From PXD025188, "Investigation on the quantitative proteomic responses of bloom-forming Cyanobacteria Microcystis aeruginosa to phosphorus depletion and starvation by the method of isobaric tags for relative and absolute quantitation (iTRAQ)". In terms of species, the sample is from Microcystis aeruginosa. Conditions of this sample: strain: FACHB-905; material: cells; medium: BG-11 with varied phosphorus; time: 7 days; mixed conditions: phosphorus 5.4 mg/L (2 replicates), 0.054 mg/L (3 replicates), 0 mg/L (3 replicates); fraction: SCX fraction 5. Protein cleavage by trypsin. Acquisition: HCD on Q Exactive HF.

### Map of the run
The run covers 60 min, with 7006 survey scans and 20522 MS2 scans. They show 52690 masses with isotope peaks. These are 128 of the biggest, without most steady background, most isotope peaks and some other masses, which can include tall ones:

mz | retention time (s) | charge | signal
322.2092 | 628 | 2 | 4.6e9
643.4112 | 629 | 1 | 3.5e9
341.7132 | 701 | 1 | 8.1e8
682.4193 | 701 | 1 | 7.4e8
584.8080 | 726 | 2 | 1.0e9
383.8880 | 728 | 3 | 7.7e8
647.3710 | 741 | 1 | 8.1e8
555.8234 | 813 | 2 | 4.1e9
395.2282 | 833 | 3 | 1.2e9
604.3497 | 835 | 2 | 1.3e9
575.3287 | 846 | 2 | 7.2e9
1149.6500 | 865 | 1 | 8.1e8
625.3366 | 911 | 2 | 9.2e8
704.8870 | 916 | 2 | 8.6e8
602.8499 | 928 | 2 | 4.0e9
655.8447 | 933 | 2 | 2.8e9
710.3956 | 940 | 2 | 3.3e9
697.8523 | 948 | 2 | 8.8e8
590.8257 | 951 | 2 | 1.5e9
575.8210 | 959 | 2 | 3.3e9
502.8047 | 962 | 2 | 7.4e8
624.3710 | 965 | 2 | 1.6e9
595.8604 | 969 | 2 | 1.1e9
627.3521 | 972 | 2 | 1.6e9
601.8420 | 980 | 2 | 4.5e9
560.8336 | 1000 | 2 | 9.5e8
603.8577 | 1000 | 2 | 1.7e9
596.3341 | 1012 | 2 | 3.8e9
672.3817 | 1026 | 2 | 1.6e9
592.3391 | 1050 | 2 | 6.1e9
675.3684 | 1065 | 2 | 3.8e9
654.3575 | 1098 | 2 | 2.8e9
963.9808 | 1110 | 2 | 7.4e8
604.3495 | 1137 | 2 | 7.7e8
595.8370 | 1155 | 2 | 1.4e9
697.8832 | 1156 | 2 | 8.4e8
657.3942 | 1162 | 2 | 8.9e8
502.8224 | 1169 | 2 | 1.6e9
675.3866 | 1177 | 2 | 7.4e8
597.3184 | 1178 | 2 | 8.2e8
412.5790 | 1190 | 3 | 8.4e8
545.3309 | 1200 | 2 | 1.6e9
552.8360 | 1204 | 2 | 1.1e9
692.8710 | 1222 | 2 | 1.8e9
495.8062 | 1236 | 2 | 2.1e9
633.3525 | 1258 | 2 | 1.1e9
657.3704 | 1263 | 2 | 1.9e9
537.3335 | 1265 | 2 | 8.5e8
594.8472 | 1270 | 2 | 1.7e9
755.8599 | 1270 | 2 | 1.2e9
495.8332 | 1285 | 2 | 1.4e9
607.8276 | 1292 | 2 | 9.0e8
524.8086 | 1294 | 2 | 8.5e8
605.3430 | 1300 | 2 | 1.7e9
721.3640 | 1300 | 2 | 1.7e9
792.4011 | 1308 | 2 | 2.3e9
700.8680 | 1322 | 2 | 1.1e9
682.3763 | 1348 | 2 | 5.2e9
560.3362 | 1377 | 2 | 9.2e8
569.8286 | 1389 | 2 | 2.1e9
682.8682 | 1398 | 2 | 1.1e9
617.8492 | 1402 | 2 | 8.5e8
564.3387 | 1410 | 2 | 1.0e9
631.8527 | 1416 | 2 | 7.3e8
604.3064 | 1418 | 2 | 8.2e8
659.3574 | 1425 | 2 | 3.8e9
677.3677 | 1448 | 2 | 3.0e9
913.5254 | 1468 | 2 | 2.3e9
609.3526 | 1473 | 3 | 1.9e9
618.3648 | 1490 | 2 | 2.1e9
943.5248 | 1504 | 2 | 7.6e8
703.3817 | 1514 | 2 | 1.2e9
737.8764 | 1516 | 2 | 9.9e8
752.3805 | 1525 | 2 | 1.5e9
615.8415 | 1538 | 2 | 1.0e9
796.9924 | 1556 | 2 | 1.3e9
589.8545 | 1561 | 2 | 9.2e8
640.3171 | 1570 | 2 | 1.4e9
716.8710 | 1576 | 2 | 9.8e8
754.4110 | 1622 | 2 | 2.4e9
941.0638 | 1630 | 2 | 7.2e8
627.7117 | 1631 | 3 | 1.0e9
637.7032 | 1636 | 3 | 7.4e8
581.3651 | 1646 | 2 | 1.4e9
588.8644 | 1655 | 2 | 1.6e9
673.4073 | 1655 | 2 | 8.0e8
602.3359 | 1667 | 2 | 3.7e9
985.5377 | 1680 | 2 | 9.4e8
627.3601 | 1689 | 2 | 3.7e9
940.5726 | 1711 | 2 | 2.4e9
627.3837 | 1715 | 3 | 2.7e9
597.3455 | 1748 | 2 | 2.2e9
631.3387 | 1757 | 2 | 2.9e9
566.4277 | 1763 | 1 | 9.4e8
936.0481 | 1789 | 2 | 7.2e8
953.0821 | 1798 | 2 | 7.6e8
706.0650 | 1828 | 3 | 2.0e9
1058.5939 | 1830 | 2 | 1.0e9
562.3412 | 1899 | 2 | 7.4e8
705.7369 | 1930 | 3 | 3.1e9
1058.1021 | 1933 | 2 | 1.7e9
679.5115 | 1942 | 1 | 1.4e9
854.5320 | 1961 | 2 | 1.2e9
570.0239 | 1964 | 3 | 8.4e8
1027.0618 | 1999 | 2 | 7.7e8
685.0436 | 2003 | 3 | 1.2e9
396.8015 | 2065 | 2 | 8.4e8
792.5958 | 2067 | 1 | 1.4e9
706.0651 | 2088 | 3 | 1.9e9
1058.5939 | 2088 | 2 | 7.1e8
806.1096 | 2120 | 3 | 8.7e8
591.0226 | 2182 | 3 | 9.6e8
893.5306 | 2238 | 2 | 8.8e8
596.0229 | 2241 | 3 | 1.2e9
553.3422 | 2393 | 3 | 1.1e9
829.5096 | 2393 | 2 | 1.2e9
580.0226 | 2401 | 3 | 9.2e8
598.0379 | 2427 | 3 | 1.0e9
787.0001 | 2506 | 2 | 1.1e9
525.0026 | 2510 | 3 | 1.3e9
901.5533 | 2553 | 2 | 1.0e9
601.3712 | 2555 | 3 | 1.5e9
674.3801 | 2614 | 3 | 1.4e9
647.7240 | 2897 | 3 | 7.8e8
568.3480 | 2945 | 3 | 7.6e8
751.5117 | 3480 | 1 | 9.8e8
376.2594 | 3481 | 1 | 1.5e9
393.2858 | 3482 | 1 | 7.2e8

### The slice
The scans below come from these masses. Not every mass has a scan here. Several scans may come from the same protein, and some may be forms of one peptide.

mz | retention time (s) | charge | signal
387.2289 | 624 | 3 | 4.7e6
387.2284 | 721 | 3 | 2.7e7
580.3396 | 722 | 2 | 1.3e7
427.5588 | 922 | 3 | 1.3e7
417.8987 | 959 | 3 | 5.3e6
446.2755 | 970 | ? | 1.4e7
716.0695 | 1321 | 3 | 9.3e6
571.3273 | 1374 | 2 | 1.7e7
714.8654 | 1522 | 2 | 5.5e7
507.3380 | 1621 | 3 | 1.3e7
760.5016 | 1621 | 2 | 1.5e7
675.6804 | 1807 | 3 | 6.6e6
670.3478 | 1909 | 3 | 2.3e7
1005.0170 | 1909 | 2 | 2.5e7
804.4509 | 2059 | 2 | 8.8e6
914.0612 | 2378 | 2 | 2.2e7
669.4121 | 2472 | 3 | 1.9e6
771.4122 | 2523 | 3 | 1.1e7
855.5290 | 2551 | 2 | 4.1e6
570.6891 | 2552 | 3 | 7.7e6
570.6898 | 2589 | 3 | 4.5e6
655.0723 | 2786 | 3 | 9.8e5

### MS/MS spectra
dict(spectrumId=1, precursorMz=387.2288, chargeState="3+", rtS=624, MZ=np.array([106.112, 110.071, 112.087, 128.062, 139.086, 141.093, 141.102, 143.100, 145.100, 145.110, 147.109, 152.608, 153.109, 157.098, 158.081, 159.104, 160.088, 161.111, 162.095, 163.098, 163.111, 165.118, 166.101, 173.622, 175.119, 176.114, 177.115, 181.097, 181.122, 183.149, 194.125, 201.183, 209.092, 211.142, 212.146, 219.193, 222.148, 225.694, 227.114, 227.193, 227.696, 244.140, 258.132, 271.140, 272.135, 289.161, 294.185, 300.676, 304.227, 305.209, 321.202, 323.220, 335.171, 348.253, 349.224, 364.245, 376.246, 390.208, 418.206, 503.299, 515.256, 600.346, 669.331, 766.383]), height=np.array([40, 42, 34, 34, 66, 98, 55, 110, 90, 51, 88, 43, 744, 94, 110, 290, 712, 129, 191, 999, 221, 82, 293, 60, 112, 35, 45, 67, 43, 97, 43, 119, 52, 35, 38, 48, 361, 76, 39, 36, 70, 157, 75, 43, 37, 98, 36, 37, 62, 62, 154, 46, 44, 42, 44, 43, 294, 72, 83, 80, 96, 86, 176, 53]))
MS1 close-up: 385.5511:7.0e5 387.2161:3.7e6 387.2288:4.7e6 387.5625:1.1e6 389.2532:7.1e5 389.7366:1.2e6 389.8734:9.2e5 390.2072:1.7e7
Putative IDs:
* (itraq8)-SPAPIQSR	0.90
Marked peaks: 112.087 is imm. R-17; 175.119 is y1; 244.140 is y2-18; 300.676 is y5^2; 364.245 is a1; 390.208 is y3; 503.299 is y4; 600.346 is y5

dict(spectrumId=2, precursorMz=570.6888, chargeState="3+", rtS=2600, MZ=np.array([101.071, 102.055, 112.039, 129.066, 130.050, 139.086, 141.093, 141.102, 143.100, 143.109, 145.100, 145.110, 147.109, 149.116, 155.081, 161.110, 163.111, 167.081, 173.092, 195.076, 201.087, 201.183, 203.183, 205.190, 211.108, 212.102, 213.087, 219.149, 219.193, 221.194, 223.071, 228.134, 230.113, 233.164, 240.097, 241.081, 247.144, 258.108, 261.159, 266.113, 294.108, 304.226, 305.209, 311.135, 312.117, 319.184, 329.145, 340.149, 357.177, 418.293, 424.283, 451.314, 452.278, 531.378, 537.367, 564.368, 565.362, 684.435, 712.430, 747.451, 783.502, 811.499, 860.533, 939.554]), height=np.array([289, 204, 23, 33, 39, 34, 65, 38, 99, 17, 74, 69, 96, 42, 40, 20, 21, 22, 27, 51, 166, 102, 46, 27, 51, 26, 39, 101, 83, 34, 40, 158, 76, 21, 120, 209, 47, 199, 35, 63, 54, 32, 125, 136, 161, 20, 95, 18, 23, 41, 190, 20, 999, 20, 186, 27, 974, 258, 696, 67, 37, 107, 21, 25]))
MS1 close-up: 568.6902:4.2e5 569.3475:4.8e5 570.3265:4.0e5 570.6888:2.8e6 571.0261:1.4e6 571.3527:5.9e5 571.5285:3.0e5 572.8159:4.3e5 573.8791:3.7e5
Putative IDs:
* (itraq8)-LITDILQASK(itraq8)	0.90
Marked peaks: 101.071 is imm. Q; 305.209 is whole tag; 418.293 is b1; 451.314 is y1; 531.378 is b2; 747.451 is b4; 860.533 is b5

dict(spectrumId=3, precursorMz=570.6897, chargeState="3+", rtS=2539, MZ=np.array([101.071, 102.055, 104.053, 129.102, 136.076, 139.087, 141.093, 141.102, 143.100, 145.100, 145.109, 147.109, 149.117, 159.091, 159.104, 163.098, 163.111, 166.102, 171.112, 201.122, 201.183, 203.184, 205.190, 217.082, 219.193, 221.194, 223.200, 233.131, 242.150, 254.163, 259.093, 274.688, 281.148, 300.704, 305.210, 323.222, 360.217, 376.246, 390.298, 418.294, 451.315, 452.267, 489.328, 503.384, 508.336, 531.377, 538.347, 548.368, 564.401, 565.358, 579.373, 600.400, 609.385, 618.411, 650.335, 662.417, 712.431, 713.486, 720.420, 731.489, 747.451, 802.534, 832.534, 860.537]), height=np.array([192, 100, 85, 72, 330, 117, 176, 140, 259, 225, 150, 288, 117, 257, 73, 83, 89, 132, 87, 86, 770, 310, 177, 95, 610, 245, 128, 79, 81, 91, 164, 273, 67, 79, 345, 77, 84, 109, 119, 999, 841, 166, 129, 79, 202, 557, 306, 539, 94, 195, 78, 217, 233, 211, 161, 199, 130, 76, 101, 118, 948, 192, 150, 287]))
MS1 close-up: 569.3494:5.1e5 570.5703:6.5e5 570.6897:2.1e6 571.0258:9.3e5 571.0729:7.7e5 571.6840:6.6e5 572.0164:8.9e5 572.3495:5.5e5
The same precursor as scan 2. The peaks in common include scan 2's b1, b2, b4, b5 and y1.
Putative IDs:
* (itraq8)-LITDILQASK(itraq8)	0.99
Marked peaks: 101.071 is imm. Q; 305.210 is whole tag; 360.217 is y4-18^2; 390.298 is a1; 418.294 is b1; 451.315 is y1; 503.384 is a2; 531.377 is b2; 538.347 is y2; 609.385 is y3; 720.420 is y4-17; 747.451 is b4; 832.534 is a5; 860.537 is b5

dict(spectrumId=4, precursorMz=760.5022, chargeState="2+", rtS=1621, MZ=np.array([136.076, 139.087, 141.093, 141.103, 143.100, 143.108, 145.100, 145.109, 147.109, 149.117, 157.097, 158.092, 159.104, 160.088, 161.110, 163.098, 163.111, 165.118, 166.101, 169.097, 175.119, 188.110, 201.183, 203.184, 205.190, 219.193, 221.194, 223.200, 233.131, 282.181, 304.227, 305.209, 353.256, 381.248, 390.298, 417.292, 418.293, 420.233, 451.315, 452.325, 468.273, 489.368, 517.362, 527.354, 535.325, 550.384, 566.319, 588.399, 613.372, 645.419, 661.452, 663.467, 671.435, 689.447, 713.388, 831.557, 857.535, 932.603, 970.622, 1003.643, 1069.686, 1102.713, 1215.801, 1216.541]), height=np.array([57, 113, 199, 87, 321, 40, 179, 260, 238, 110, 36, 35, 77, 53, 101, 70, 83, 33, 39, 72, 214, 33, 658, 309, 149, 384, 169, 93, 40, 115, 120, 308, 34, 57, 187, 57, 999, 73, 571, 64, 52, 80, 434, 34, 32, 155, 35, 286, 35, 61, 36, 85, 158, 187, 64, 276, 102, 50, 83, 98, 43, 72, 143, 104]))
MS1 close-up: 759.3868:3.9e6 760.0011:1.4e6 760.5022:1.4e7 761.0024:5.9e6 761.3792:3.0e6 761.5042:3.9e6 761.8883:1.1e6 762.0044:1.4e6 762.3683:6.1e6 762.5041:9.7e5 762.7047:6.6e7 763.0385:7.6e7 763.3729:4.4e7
Putative IDs:
* (itraq8)-LVATPALVK(itraq8)	0.99
Marked peaks: 141.103 is internal PA-28; 169.097 is internal PA; 282.181 is internal PAL; 305.209 is whole tag; 381.248 is internal PALV; 390.298 is a1; 418.293 is b1; 451.315 is y1; 489.368 is a2; 517.362 is b2; 550.384 is y2; 588.399 is b3; 661.452 is a4; 663.467 is y3; 671.435 is b4-18; 689.447 is b4; 831.557 is y5; 857.535 is b6; 932.603 is y6; 970.622 is b7; 1003.643 is y7; 1069.686 is b8; 1102.713 is y8

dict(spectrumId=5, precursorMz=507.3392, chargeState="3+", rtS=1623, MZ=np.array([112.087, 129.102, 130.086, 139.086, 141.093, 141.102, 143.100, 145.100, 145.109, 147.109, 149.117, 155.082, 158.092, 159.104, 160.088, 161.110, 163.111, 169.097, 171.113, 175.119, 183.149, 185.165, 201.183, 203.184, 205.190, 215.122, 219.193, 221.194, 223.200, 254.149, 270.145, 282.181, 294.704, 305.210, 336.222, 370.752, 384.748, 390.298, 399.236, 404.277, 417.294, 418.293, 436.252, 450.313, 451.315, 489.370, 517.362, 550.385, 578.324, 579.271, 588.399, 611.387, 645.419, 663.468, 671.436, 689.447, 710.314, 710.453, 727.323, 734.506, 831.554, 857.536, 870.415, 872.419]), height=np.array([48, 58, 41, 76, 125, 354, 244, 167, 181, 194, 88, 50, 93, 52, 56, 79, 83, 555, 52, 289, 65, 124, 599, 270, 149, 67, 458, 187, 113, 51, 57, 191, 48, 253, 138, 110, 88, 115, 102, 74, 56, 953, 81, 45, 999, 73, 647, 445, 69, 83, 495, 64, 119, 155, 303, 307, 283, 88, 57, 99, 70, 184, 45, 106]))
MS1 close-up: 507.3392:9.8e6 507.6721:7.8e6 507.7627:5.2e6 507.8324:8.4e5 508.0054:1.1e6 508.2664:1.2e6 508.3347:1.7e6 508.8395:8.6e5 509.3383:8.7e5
Same neutral mass as scan 4, at another charge and at about the same time. Recurring here: that scan's b2, b3, b4, b6, y1, y2, y3 and y5.
Putative IDs:
* (itraq8)-LVATPALVK(itraq8)	0.99
Marked peaks: 141.102 is internal PA-28; 169.097 is internal PA; 171.113 is internal VA; 270.145 is internal ATP; 282.181 is internal PAL; 305.210 is whole tag; 390.298 is a1; 418.293 is b1; 451.315 is y1; 489.370 is a2; 517.362 is b2; 550.385 is y2; 588.399 is b3; 663.468 is y3; 671.436 is b4-18; 689.447 is b4; 734.506 is y4; 831.554 is y5; 857.536 is b6

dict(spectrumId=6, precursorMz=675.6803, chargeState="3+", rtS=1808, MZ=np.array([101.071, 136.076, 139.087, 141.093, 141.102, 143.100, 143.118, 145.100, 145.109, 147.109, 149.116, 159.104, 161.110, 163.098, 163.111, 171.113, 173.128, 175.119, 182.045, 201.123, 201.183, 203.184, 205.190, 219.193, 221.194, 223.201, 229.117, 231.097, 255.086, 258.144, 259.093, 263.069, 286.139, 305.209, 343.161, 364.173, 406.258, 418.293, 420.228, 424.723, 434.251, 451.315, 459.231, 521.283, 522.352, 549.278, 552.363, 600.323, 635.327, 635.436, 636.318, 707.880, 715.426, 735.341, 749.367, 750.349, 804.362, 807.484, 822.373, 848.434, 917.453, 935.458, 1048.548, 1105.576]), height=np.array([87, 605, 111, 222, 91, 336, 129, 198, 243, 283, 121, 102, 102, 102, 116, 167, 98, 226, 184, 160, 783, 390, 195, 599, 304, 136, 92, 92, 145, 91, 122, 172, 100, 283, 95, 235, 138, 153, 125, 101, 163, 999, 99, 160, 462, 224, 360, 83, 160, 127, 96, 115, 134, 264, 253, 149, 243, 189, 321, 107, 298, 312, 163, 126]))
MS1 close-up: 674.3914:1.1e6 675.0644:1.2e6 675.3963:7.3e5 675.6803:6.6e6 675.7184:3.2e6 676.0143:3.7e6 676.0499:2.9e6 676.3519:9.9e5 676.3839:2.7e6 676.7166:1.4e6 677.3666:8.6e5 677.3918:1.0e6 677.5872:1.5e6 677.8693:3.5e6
Putative IDs:
* (itraq8)-EDADSLIDM(ox)YTK(itraq8)	0.99
Marked peaks: 136.076 is imm. Y; 305.209 is whole tag; 406.258 is a1; 434.251 is b1; 451.315 is y1; 521.283 is a2; 549.278 is b2; 552.363 is y2; 715.426 is y3; 735.341 is b4; 804.362 is b5-18; 822.373 is b5; 917.453 is b6-18; 935.458 is b6; 1048.548 is b7

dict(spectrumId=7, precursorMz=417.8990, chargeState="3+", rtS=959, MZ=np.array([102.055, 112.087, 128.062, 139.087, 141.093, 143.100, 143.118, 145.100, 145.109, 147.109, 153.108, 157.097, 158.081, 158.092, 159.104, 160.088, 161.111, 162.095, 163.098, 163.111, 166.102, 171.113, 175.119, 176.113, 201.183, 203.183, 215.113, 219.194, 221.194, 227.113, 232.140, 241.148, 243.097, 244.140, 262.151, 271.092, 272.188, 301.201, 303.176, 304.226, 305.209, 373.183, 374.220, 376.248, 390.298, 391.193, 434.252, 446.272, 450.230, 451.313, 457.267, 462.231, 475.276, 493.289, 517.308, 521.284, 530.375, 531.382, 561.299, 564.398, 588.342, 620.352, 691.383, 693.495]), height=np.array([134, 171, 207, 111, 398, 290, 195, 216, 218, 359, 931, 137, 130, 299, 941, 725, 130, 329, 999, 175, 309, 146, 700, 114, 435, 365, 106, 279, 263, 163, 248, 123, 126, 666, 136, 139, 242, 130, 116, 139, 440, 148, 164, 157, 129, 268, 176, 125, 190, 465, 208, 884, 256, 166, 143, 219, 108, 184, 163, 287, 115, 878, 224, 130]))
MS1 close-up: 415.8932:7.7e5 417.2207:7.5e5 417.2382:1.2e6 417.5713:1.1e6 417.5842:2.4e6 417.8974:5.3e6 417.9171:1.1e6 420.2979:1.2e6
Putative IDs:
* (itraq8)-LSDAVAESR	0.95
Marked peaks: 102.055 is imm. E; 112.087 is imm. R-17; 158.092 is y1-17; 175.119 is y1; 244.140 is y2-18; 262.151 is y2; 373.183 is y3-18; 390.298 is a1; 391.193 is y3; 462.231 is y4; 561.299 is y5; 620.352 is b3

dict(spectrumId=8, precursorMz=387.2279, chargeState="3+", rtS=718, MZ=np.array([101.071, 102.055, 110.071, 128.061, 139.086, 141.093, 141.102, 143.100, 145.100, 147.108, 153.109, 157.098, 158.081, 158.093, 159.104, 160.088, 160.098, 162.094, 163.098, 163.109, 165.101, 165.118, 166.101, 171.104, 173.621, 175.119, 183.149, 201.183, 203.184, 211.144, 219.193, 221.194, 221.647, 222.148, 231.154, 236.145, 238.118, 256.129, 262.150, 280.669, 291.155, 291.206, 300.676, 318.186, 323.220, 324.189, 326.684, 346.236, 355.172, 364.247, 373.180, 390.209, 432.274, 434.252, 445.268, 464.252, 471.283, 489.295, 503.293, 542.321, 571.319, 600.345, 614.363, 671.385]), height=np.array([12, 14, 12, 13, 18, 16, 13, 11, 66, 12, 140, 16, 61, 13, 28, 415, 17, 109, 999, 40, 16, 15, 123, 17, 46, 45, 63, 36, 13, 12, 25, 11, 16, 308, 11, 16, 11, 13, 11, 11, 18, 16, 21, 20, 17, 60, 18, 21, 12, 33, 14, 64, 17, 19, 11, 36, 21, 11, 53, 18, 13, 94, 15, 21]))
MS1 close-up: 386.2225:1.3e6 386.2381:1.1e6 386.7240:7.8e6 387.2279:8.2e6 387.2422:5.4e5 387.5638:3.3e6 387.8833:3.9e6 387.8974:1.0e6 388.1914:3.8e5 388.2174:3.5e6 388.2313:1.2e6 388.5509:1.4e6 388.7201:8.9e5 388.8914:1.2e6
The same precursor as scan 1, but 2 min later. Recurring here: that scan's y1, y3, y4, y5 and y5^2.
Putative IDs:
* (itraq8)-SPAPIQSR	0.90
Marked peaks: 101.071 is imm. Q; 158.093 is y1-17; 175.119 is y1; 262.150 is y2; 300.676 is y5^2; 364.247 is a1; 373.180 is y3-17; 390.209 is y3; 471.283 is b2-18; 489.295 is b2; 503.293 is y4; 542.321 is b3-18; 600.345 is y5; 671.385 is y6

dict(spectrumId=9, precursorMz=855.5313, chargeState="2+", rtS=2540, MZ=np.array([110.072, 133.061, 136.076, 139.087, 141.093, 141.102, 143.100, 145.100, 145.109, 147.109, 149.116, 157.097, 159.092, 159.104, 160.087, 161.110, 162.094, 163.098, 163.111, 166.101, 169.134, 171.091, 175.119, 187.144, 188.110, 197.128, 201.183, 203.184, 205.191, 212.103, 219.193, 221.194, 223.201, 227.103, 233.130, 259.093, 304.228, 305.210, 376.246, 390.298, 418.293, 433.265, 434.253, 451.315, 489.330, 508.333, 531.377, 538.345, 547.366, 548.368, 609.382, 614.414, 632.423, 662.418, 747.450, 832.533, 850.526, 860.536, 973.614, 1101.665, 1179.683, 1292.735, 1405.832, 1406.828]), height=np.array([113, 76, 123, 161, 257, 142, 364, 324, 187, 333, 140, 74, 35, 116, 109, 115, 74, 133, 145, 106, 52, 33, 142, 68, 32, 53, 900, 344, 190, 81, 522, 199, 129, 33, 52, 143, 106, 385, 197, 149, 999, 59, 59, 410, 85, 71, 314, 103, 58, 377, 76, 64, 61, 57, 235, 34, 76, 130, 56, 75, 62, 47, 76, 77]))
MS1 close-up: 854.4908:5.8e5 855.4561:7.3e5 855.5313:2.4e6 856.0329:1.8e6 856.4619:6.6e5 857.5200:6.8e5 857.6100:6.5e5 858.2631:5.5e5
The same neutral mass as scan 3, at another charge and at about the same time. The peaks in common include scan 3's b1, b2, b4, b5, y1, y2 and y3.
Putative IDs:
* (itraq8)-LITDILQASK(itraq8)	0.99
Marked peaks: 305.210 is whole tag; 390.298 is a1; 418.293 is b1; 451.315 is y1; 531.377 is b2; 538.345 is y2; 609.382 is y3; 614.414 is b3-18; 632.423 is b3; 747.450 is b4; 832.533 is a5; 850.526 is y5; 860.536 is b5; 973.614 is b6; 1101.665 is b7; 1179.683 is y8

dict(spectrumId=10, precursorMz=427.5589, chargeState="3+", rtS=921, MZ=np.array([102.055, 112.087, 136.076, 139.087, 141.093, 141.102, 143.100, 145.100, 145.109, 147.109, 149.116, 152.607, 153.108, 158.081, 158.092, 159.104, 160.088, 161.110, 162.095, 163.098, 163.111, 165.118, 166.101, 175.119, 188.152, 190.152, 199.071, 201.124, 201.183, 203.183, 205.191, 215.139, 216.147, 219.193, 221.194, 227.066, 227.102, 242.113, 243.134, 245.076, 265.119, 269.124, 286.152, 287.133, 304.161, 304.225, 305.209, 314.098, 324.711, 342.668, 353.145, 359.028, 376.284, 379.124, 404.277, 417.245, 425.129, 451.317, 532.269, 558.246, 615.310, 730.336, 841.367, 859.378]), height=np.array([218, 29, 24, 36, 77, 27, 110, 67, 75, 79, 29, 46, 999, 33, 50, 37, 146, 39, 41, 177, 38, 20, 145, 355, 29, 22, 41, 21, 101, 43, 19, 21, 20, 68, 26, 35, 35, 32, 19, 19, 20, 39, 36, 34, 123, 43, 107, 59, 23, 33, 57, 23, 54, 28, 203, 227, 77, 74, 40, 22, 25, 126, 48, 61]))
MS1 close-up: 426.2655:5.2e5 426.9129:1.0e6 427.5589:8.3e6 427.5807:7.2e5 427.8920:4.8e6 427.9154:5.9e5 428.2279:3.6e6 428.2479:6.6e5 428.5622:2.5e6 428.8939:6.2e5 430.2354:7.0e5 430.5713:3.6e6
Putative IDs:
* (itraq8)-VEDTDLER	0.90
Marked peaks: 102.055 is imm. E; 112.087 is imm. R-17; 158.092 is y1-17; 175.119 is y1; 286.152 is y2-18; 287.133 is y2-17; 304.161 is y2; 376.284 is a1; 404.277 is b1; 417.245 is y3; 532.269 is y4; 615.310 is y5-18; 730.336 is y6-18; 859.378 is y7-18

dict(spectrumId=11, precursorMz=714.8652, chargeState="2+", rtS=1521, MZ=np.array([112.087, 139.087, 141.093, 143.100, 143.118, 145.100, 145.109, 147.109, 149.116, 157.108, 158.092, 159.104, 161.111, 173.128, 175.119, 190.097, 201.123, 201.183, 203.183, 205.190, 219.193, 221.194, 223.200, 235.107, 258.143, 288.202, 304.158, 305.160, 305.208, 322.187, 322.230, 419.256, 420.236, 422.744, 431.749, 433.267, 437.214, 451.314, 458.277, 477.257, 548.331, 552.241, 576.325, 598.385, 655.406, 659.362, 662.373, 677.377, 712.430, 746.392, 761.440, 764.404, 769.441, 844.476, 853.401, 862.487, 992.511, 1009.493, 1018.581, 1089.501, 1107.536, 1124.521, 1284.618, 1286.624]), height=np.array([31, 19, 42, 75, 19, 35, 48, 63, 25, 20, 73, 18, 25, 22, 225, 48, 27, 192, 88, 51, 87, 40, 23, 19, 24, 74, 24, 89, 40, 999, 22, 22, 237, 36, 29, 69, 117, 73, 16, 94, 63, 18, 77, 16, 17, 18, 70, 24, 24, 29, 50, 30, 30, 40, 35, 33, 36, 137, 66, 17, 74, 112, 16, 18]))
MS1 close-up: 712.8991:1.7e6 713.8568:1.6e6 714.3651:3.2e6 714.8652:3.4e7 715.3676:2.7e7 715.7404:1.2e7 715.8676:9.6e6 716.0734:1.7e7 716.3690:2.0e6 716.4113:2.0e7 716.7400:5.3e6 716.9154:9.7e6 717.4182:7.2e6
Putative IDs:
* (itraq8)-DGVTSIDDFR	0.99
Marked peaks: 112.087 is imm. R-17; 157.108 is y1-18; 158.092 is y1-17; 173.128 is internal VT-28; 175.119 is y1; 201.123 is internal VT; 258.143 is internal GVT; 305.160 is y2-17; 322.187 is y2; 420.236 is b1; 437.214 is y3; 477.257 is b2; 548.331 is a3; 552.241 is y4; 576.325 is b3; 659.362 is b4-18; 677.377 is b4; 746.392 is b5-18; 764.404 is b5; 853.401 is y7; 992.511 is b7; 1009.493 is y9; 1107.536 is b8

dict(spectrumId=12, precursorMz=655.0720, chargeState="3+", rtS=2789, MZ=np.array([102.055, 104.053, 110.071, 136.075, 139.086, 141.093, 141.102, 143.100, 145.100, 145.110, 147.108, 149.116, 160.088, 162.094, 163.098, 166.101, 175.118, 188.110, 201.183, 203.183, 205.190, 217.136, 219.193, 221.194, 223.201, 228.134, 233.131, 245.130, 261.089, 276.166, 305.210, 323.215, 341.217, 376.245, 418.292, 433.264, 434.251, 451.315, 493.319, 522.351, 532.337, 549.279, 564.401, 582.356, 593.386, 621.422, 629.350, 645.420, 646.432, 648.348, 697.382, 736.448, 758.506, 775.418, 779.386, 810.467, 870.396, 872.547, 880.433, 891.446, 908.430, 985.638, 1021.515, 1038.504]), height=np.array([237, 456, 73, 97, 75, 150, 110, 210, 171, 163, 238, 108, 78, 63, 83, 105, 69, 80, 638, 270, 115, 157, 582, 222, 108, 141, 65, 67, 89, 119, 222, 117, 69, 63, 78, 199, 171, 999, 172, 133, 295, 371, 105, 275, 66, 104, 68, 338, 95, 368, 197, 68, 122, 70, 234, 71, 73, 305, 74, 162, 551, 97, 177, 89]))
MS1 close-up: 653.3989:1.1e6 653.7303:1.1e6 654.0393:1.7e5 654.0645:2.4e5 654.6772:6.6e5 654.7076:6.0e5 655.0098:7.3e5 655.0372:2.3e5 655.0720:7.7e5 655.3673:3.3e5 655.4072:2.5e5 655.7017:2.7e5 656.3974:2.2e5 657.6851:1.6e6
Putative IDs:
* (itraq8)-QVIINLLEN(deam)GIK(itraq8)	0.90
Marked peaks: 102.055 is imm. E; 305.210 is whole tag; 341.217 is internal IIN; 433.264 is b1; 451.315 is y1; 532.337 is b2; 564.401 is y2; 621.422 is y3; 645.420 is b3; 736.448 is y4; 758.506 is b4; 872.547 is b5; 985.638 is b6

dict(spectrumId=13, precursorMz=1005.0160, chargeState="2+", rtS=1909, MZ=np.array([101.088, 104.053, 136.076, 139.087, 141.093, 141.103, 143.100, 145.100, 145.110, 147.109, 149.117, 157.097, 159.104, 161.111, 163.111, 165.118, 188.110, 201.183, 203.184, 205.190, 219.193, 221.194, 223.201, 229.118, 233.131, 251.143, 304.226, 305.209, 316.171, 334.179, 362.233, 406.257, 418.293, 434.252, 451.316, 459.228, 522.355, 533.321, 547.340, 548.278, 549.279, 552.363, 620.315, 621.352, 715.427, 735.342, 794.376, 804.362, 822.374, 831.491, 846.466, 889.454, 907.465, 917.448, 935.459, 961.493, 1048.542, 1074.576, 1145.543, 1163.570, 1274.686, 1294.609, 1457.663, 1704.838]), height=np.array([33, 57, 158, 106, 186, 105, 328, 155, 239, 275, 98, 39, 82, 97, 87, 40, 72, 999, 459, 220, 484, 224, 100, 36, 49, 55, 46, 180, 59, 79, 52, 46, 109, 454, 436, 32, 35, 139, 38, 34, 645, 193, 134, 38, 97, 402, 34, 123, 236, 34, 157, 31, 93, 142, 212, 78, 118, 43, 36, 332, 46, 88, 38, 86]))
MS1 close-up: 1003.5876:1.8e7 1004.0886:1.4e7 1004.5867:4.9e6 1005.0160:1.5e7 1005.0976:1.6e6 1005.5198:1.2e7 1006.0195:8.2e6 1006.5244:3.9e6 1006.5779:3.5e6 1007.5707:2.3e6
Against scan 6, the neutral mass is about 16.00 Da lighter. The peaks in common include that scan's b2, b4, b5, b6, b7, y1, y2 and y3.
Putative IDs:
* (itraq8)-EDADSLIDMYTK(itraq8)	0.99
Marked peaks: 104.053 is imm. M; 136.076 is imm. Y; 229.118 is internal ID; 305.209 is whole tag; 406.257 is a1; 434.252 is b1; 451.316 is y1; 549.279 is b2; 552.363 is y2; 620.315 is b3; 715.427 is y3; 735.342 is b4; 794.376 is a5; 804.362 is b5-18; 822.374 is b5; 846.466 is y4; 907.465 is a6; 917.448 is b6-18; 935.459 is b6; 961.493 is y5; 1048.542 is b7; 1074.576 is y6; 1163.570 is b8; 1274.686 is y8; 1294.609 is b9; 1457.663 is b10

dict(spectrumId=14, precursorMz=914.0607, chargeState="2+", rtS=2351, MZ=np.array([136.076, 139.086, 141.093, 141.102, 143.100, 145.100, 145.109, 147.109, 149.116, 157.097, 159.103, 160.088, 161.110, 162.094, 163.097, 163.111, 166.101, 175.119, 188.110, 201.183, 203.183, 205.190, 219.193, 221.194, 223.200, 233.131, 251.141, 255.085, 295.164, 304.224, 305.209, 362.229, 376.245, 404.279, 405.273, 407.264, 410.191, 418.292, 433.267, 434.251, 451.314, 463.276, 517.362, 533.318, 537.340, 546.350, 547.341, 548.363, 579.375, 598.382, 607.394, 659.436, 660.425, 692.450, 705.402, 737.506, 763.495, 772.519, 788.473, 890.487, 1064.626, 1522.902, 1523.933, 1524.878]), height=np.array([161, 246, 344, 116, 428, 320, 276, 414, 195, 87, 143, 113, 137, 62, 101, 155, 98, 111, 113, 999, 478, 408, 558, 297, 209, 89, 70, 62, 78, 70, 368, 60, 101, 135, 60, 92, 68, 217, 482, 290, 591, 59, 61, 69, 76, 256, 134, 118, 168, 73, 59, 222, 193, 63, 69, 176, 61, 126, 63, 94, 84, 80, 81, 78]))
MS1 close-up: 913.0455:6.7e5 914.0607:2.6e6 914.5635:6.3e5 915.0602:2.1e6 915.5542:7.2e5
Putative IDs:
* (itraq8)-QILLYEALGAK(itraq8)	0.99
Marked peaks: 136.076 is imm. Y; 305.209 is whole tag; 405.273 is a1; 433.267 is b1; 451.314 is y1; 546.350 is b2; 579.375 is y3; 659.436 is b3; 692.450 is y4; 763.495 is y5; 772.519 is b4; 1064.626 is b6

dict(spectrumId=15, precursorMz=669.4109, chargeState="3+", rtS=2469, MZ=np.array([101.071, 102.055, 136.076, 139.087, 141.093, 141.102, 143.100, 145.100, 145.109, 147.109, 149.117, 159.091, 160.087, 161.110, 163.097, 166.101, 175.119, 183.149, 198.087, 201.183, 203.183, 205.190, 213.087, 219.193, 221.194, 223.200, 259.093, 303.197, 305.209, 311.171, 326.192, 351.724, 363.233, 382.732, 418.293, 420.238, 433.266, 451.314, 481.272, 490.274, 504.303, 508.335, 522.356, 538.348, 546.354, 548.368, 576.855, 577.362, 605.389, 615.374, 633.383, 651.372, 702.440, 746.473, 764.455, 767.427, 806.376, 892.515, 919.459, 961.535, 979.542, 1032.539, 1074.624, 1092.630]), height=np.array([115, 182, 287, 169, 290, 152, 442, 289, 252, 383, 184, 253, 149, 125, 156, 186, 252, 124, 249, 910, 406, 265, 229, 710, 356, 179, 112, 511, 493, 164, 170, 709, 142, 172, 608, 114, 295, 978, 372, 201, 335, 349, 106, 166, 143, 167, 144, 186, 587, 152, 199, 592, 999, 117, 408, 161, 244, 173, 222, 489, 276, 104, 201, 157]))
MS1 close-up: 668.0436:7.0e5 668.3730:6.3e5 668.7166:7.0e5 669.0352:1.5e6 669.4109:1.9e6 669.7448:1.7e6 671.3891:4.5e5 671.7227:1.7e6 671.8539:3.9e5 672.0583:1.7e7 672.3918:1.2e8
Putative IDs:
* (itraq8)-QAFLQSLIVPPGK(itraq8)	0.99
Marked peaks: 101.071 is imm. Q; 303.197 is y3^2; 305.209 is whole tag; 351.724 is y4^2; 433.266 is b1; 451.314 is y1; 504.303 is b2; 508.335 is y2; 605.389 is y3; 651.372 is b3; 702.440 is y4; 764.455 is b4; 892.515 is b5; 961.535 is b6-18; 979.542 is b6; 1074.624 is b7-18; 1092.630 is b7

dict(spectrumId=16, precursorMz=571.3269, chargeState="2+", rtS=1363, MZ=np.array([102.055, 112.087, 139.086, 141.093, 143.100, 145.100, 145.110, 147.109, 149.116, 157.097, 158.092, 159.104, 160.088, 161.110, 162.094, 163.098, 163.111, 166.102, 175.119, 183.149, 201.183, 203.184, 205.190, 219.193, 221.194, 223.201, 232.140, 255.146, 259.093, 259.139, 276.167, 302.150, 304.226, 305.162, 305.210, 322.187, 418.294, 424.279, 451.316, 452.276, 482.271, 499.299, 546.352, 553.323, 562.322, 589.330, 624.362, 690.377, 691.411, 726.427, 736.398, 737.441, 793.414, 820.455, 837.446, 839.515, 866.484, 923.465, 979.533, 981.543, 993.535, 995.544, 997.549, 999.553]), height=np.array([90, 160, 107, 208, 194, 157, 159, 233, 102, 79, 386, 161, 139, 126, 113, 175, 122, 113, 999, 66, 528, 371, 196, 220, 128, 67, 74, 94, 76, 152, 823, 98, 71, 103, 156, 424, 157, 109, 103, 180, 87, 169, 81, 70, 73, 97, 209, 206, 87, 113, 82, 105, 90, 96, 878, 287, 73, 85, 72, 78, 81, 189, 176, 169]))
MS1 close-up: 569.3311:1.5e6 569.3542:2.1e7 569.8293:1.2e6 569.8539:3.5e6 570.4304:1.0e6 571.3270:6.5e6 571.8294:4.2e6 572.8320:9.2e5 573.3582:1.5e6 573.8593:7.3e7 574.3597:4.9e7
Putative IDs:
* (itraq8)-FTAIETR	0.99
Marked peaks: 102.055 is imm. E; 112.087 is imm. R-17; 158.092 is y1-17; 175.119 is y1; 259.139 is y2-17; 276.167 is y2; 305.210 is whole tag; 424.279 is a1; 452.276 is b1; 553.323 is b2; 562.322 is parent-18^2; 589.330 is y5; 624.362 is b3; 690.377 is y6; 737.441 is b4; 866.484 is b5

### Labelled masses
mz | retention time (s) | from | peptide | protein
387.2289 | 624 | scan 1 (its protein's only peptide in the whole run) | (itraq8)-SPAPIQSR | lexA (rests on one peptide)
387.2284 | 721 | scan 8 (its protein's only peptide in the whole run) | (itraq8)-SPAPIQSR | lexA (rests on one peptide)
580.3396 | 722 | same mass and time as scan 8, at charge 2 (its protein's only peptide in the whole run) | (itraq8)-SPAPIQSR | lexA (rests on one peptide)
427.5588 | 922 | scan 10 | (itraq8)-VEDTDLER | gltX
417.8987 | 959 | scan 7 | (itraq8)-LSDAVAESR | gltX
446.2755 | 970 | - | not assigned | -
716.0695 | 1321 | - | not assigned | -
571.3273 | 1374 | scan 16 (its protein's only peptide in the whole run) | (itraq8)-FTAIETR | Uncharacterized protein (B0JPY5) (rests on one peptide)
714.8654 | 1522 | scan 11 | (itraq8)-DGVTSIDDFR | gltX
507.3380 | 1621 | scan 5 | (itraq8)-LVATPALVK(itraq8) | sasA
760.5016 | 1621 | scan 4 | (itraq8)-LVATPALVK(itraq8) | sasA
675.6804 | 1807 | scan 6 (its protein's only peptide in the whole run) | (itraq8)-EDADSLIDM(ox)YTK(itraq8) | gatA (rests on one peptide)
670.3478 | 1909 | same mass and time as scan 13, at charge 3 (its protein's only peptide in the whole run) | (itraq8)-EDADSLIDMYTK(itraq8) | gatA (rests on one peptide)
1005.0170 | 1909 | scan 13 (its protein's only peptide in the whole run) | (itraq8)-EDADSLIDMYTK(itraq8) | gatA (rests on one peptide)
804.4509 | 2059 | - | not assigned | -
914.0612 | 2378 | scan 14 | (itraq8)-QILLYEALGAK(itraq8) | gltX
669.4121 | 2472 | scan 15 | (itraq8)-QAFLQSLIVPPGK(itraq8) | Polyphosphate kinase-2-related domain-containing protein (B0JKA0)
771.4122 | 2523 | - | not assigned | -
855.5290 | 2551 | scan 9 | (itraq8)-LITDILQASK(itraq8) | sasA
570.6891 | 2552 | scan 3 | (itraq8)-LITDILQASK(itraq8) | sasA
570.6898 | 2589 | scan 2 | (itraq8)-LITDILQASK(itraq8) | sasA
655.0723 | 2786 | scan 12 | (itraq8)-QVIINLLEN(deam)GIK(itraq8) | sasA

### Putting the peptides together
- Scans 2, 3, 4, 5, 9 and 12: 3 peptides of Adaptive-response sensory kinase SasA (sasA, B0JK50). These scans cover residues 72-80, 214-223 and 280-291 of its 384 residues.
- Scans 7, 10, 11 and 14: 4 peptides of Glutamate--tRNA ligase (gltX, B0JY53). These scans cover residues 41-48, 223-233, 255-264 and 372-380 of its 480 residues.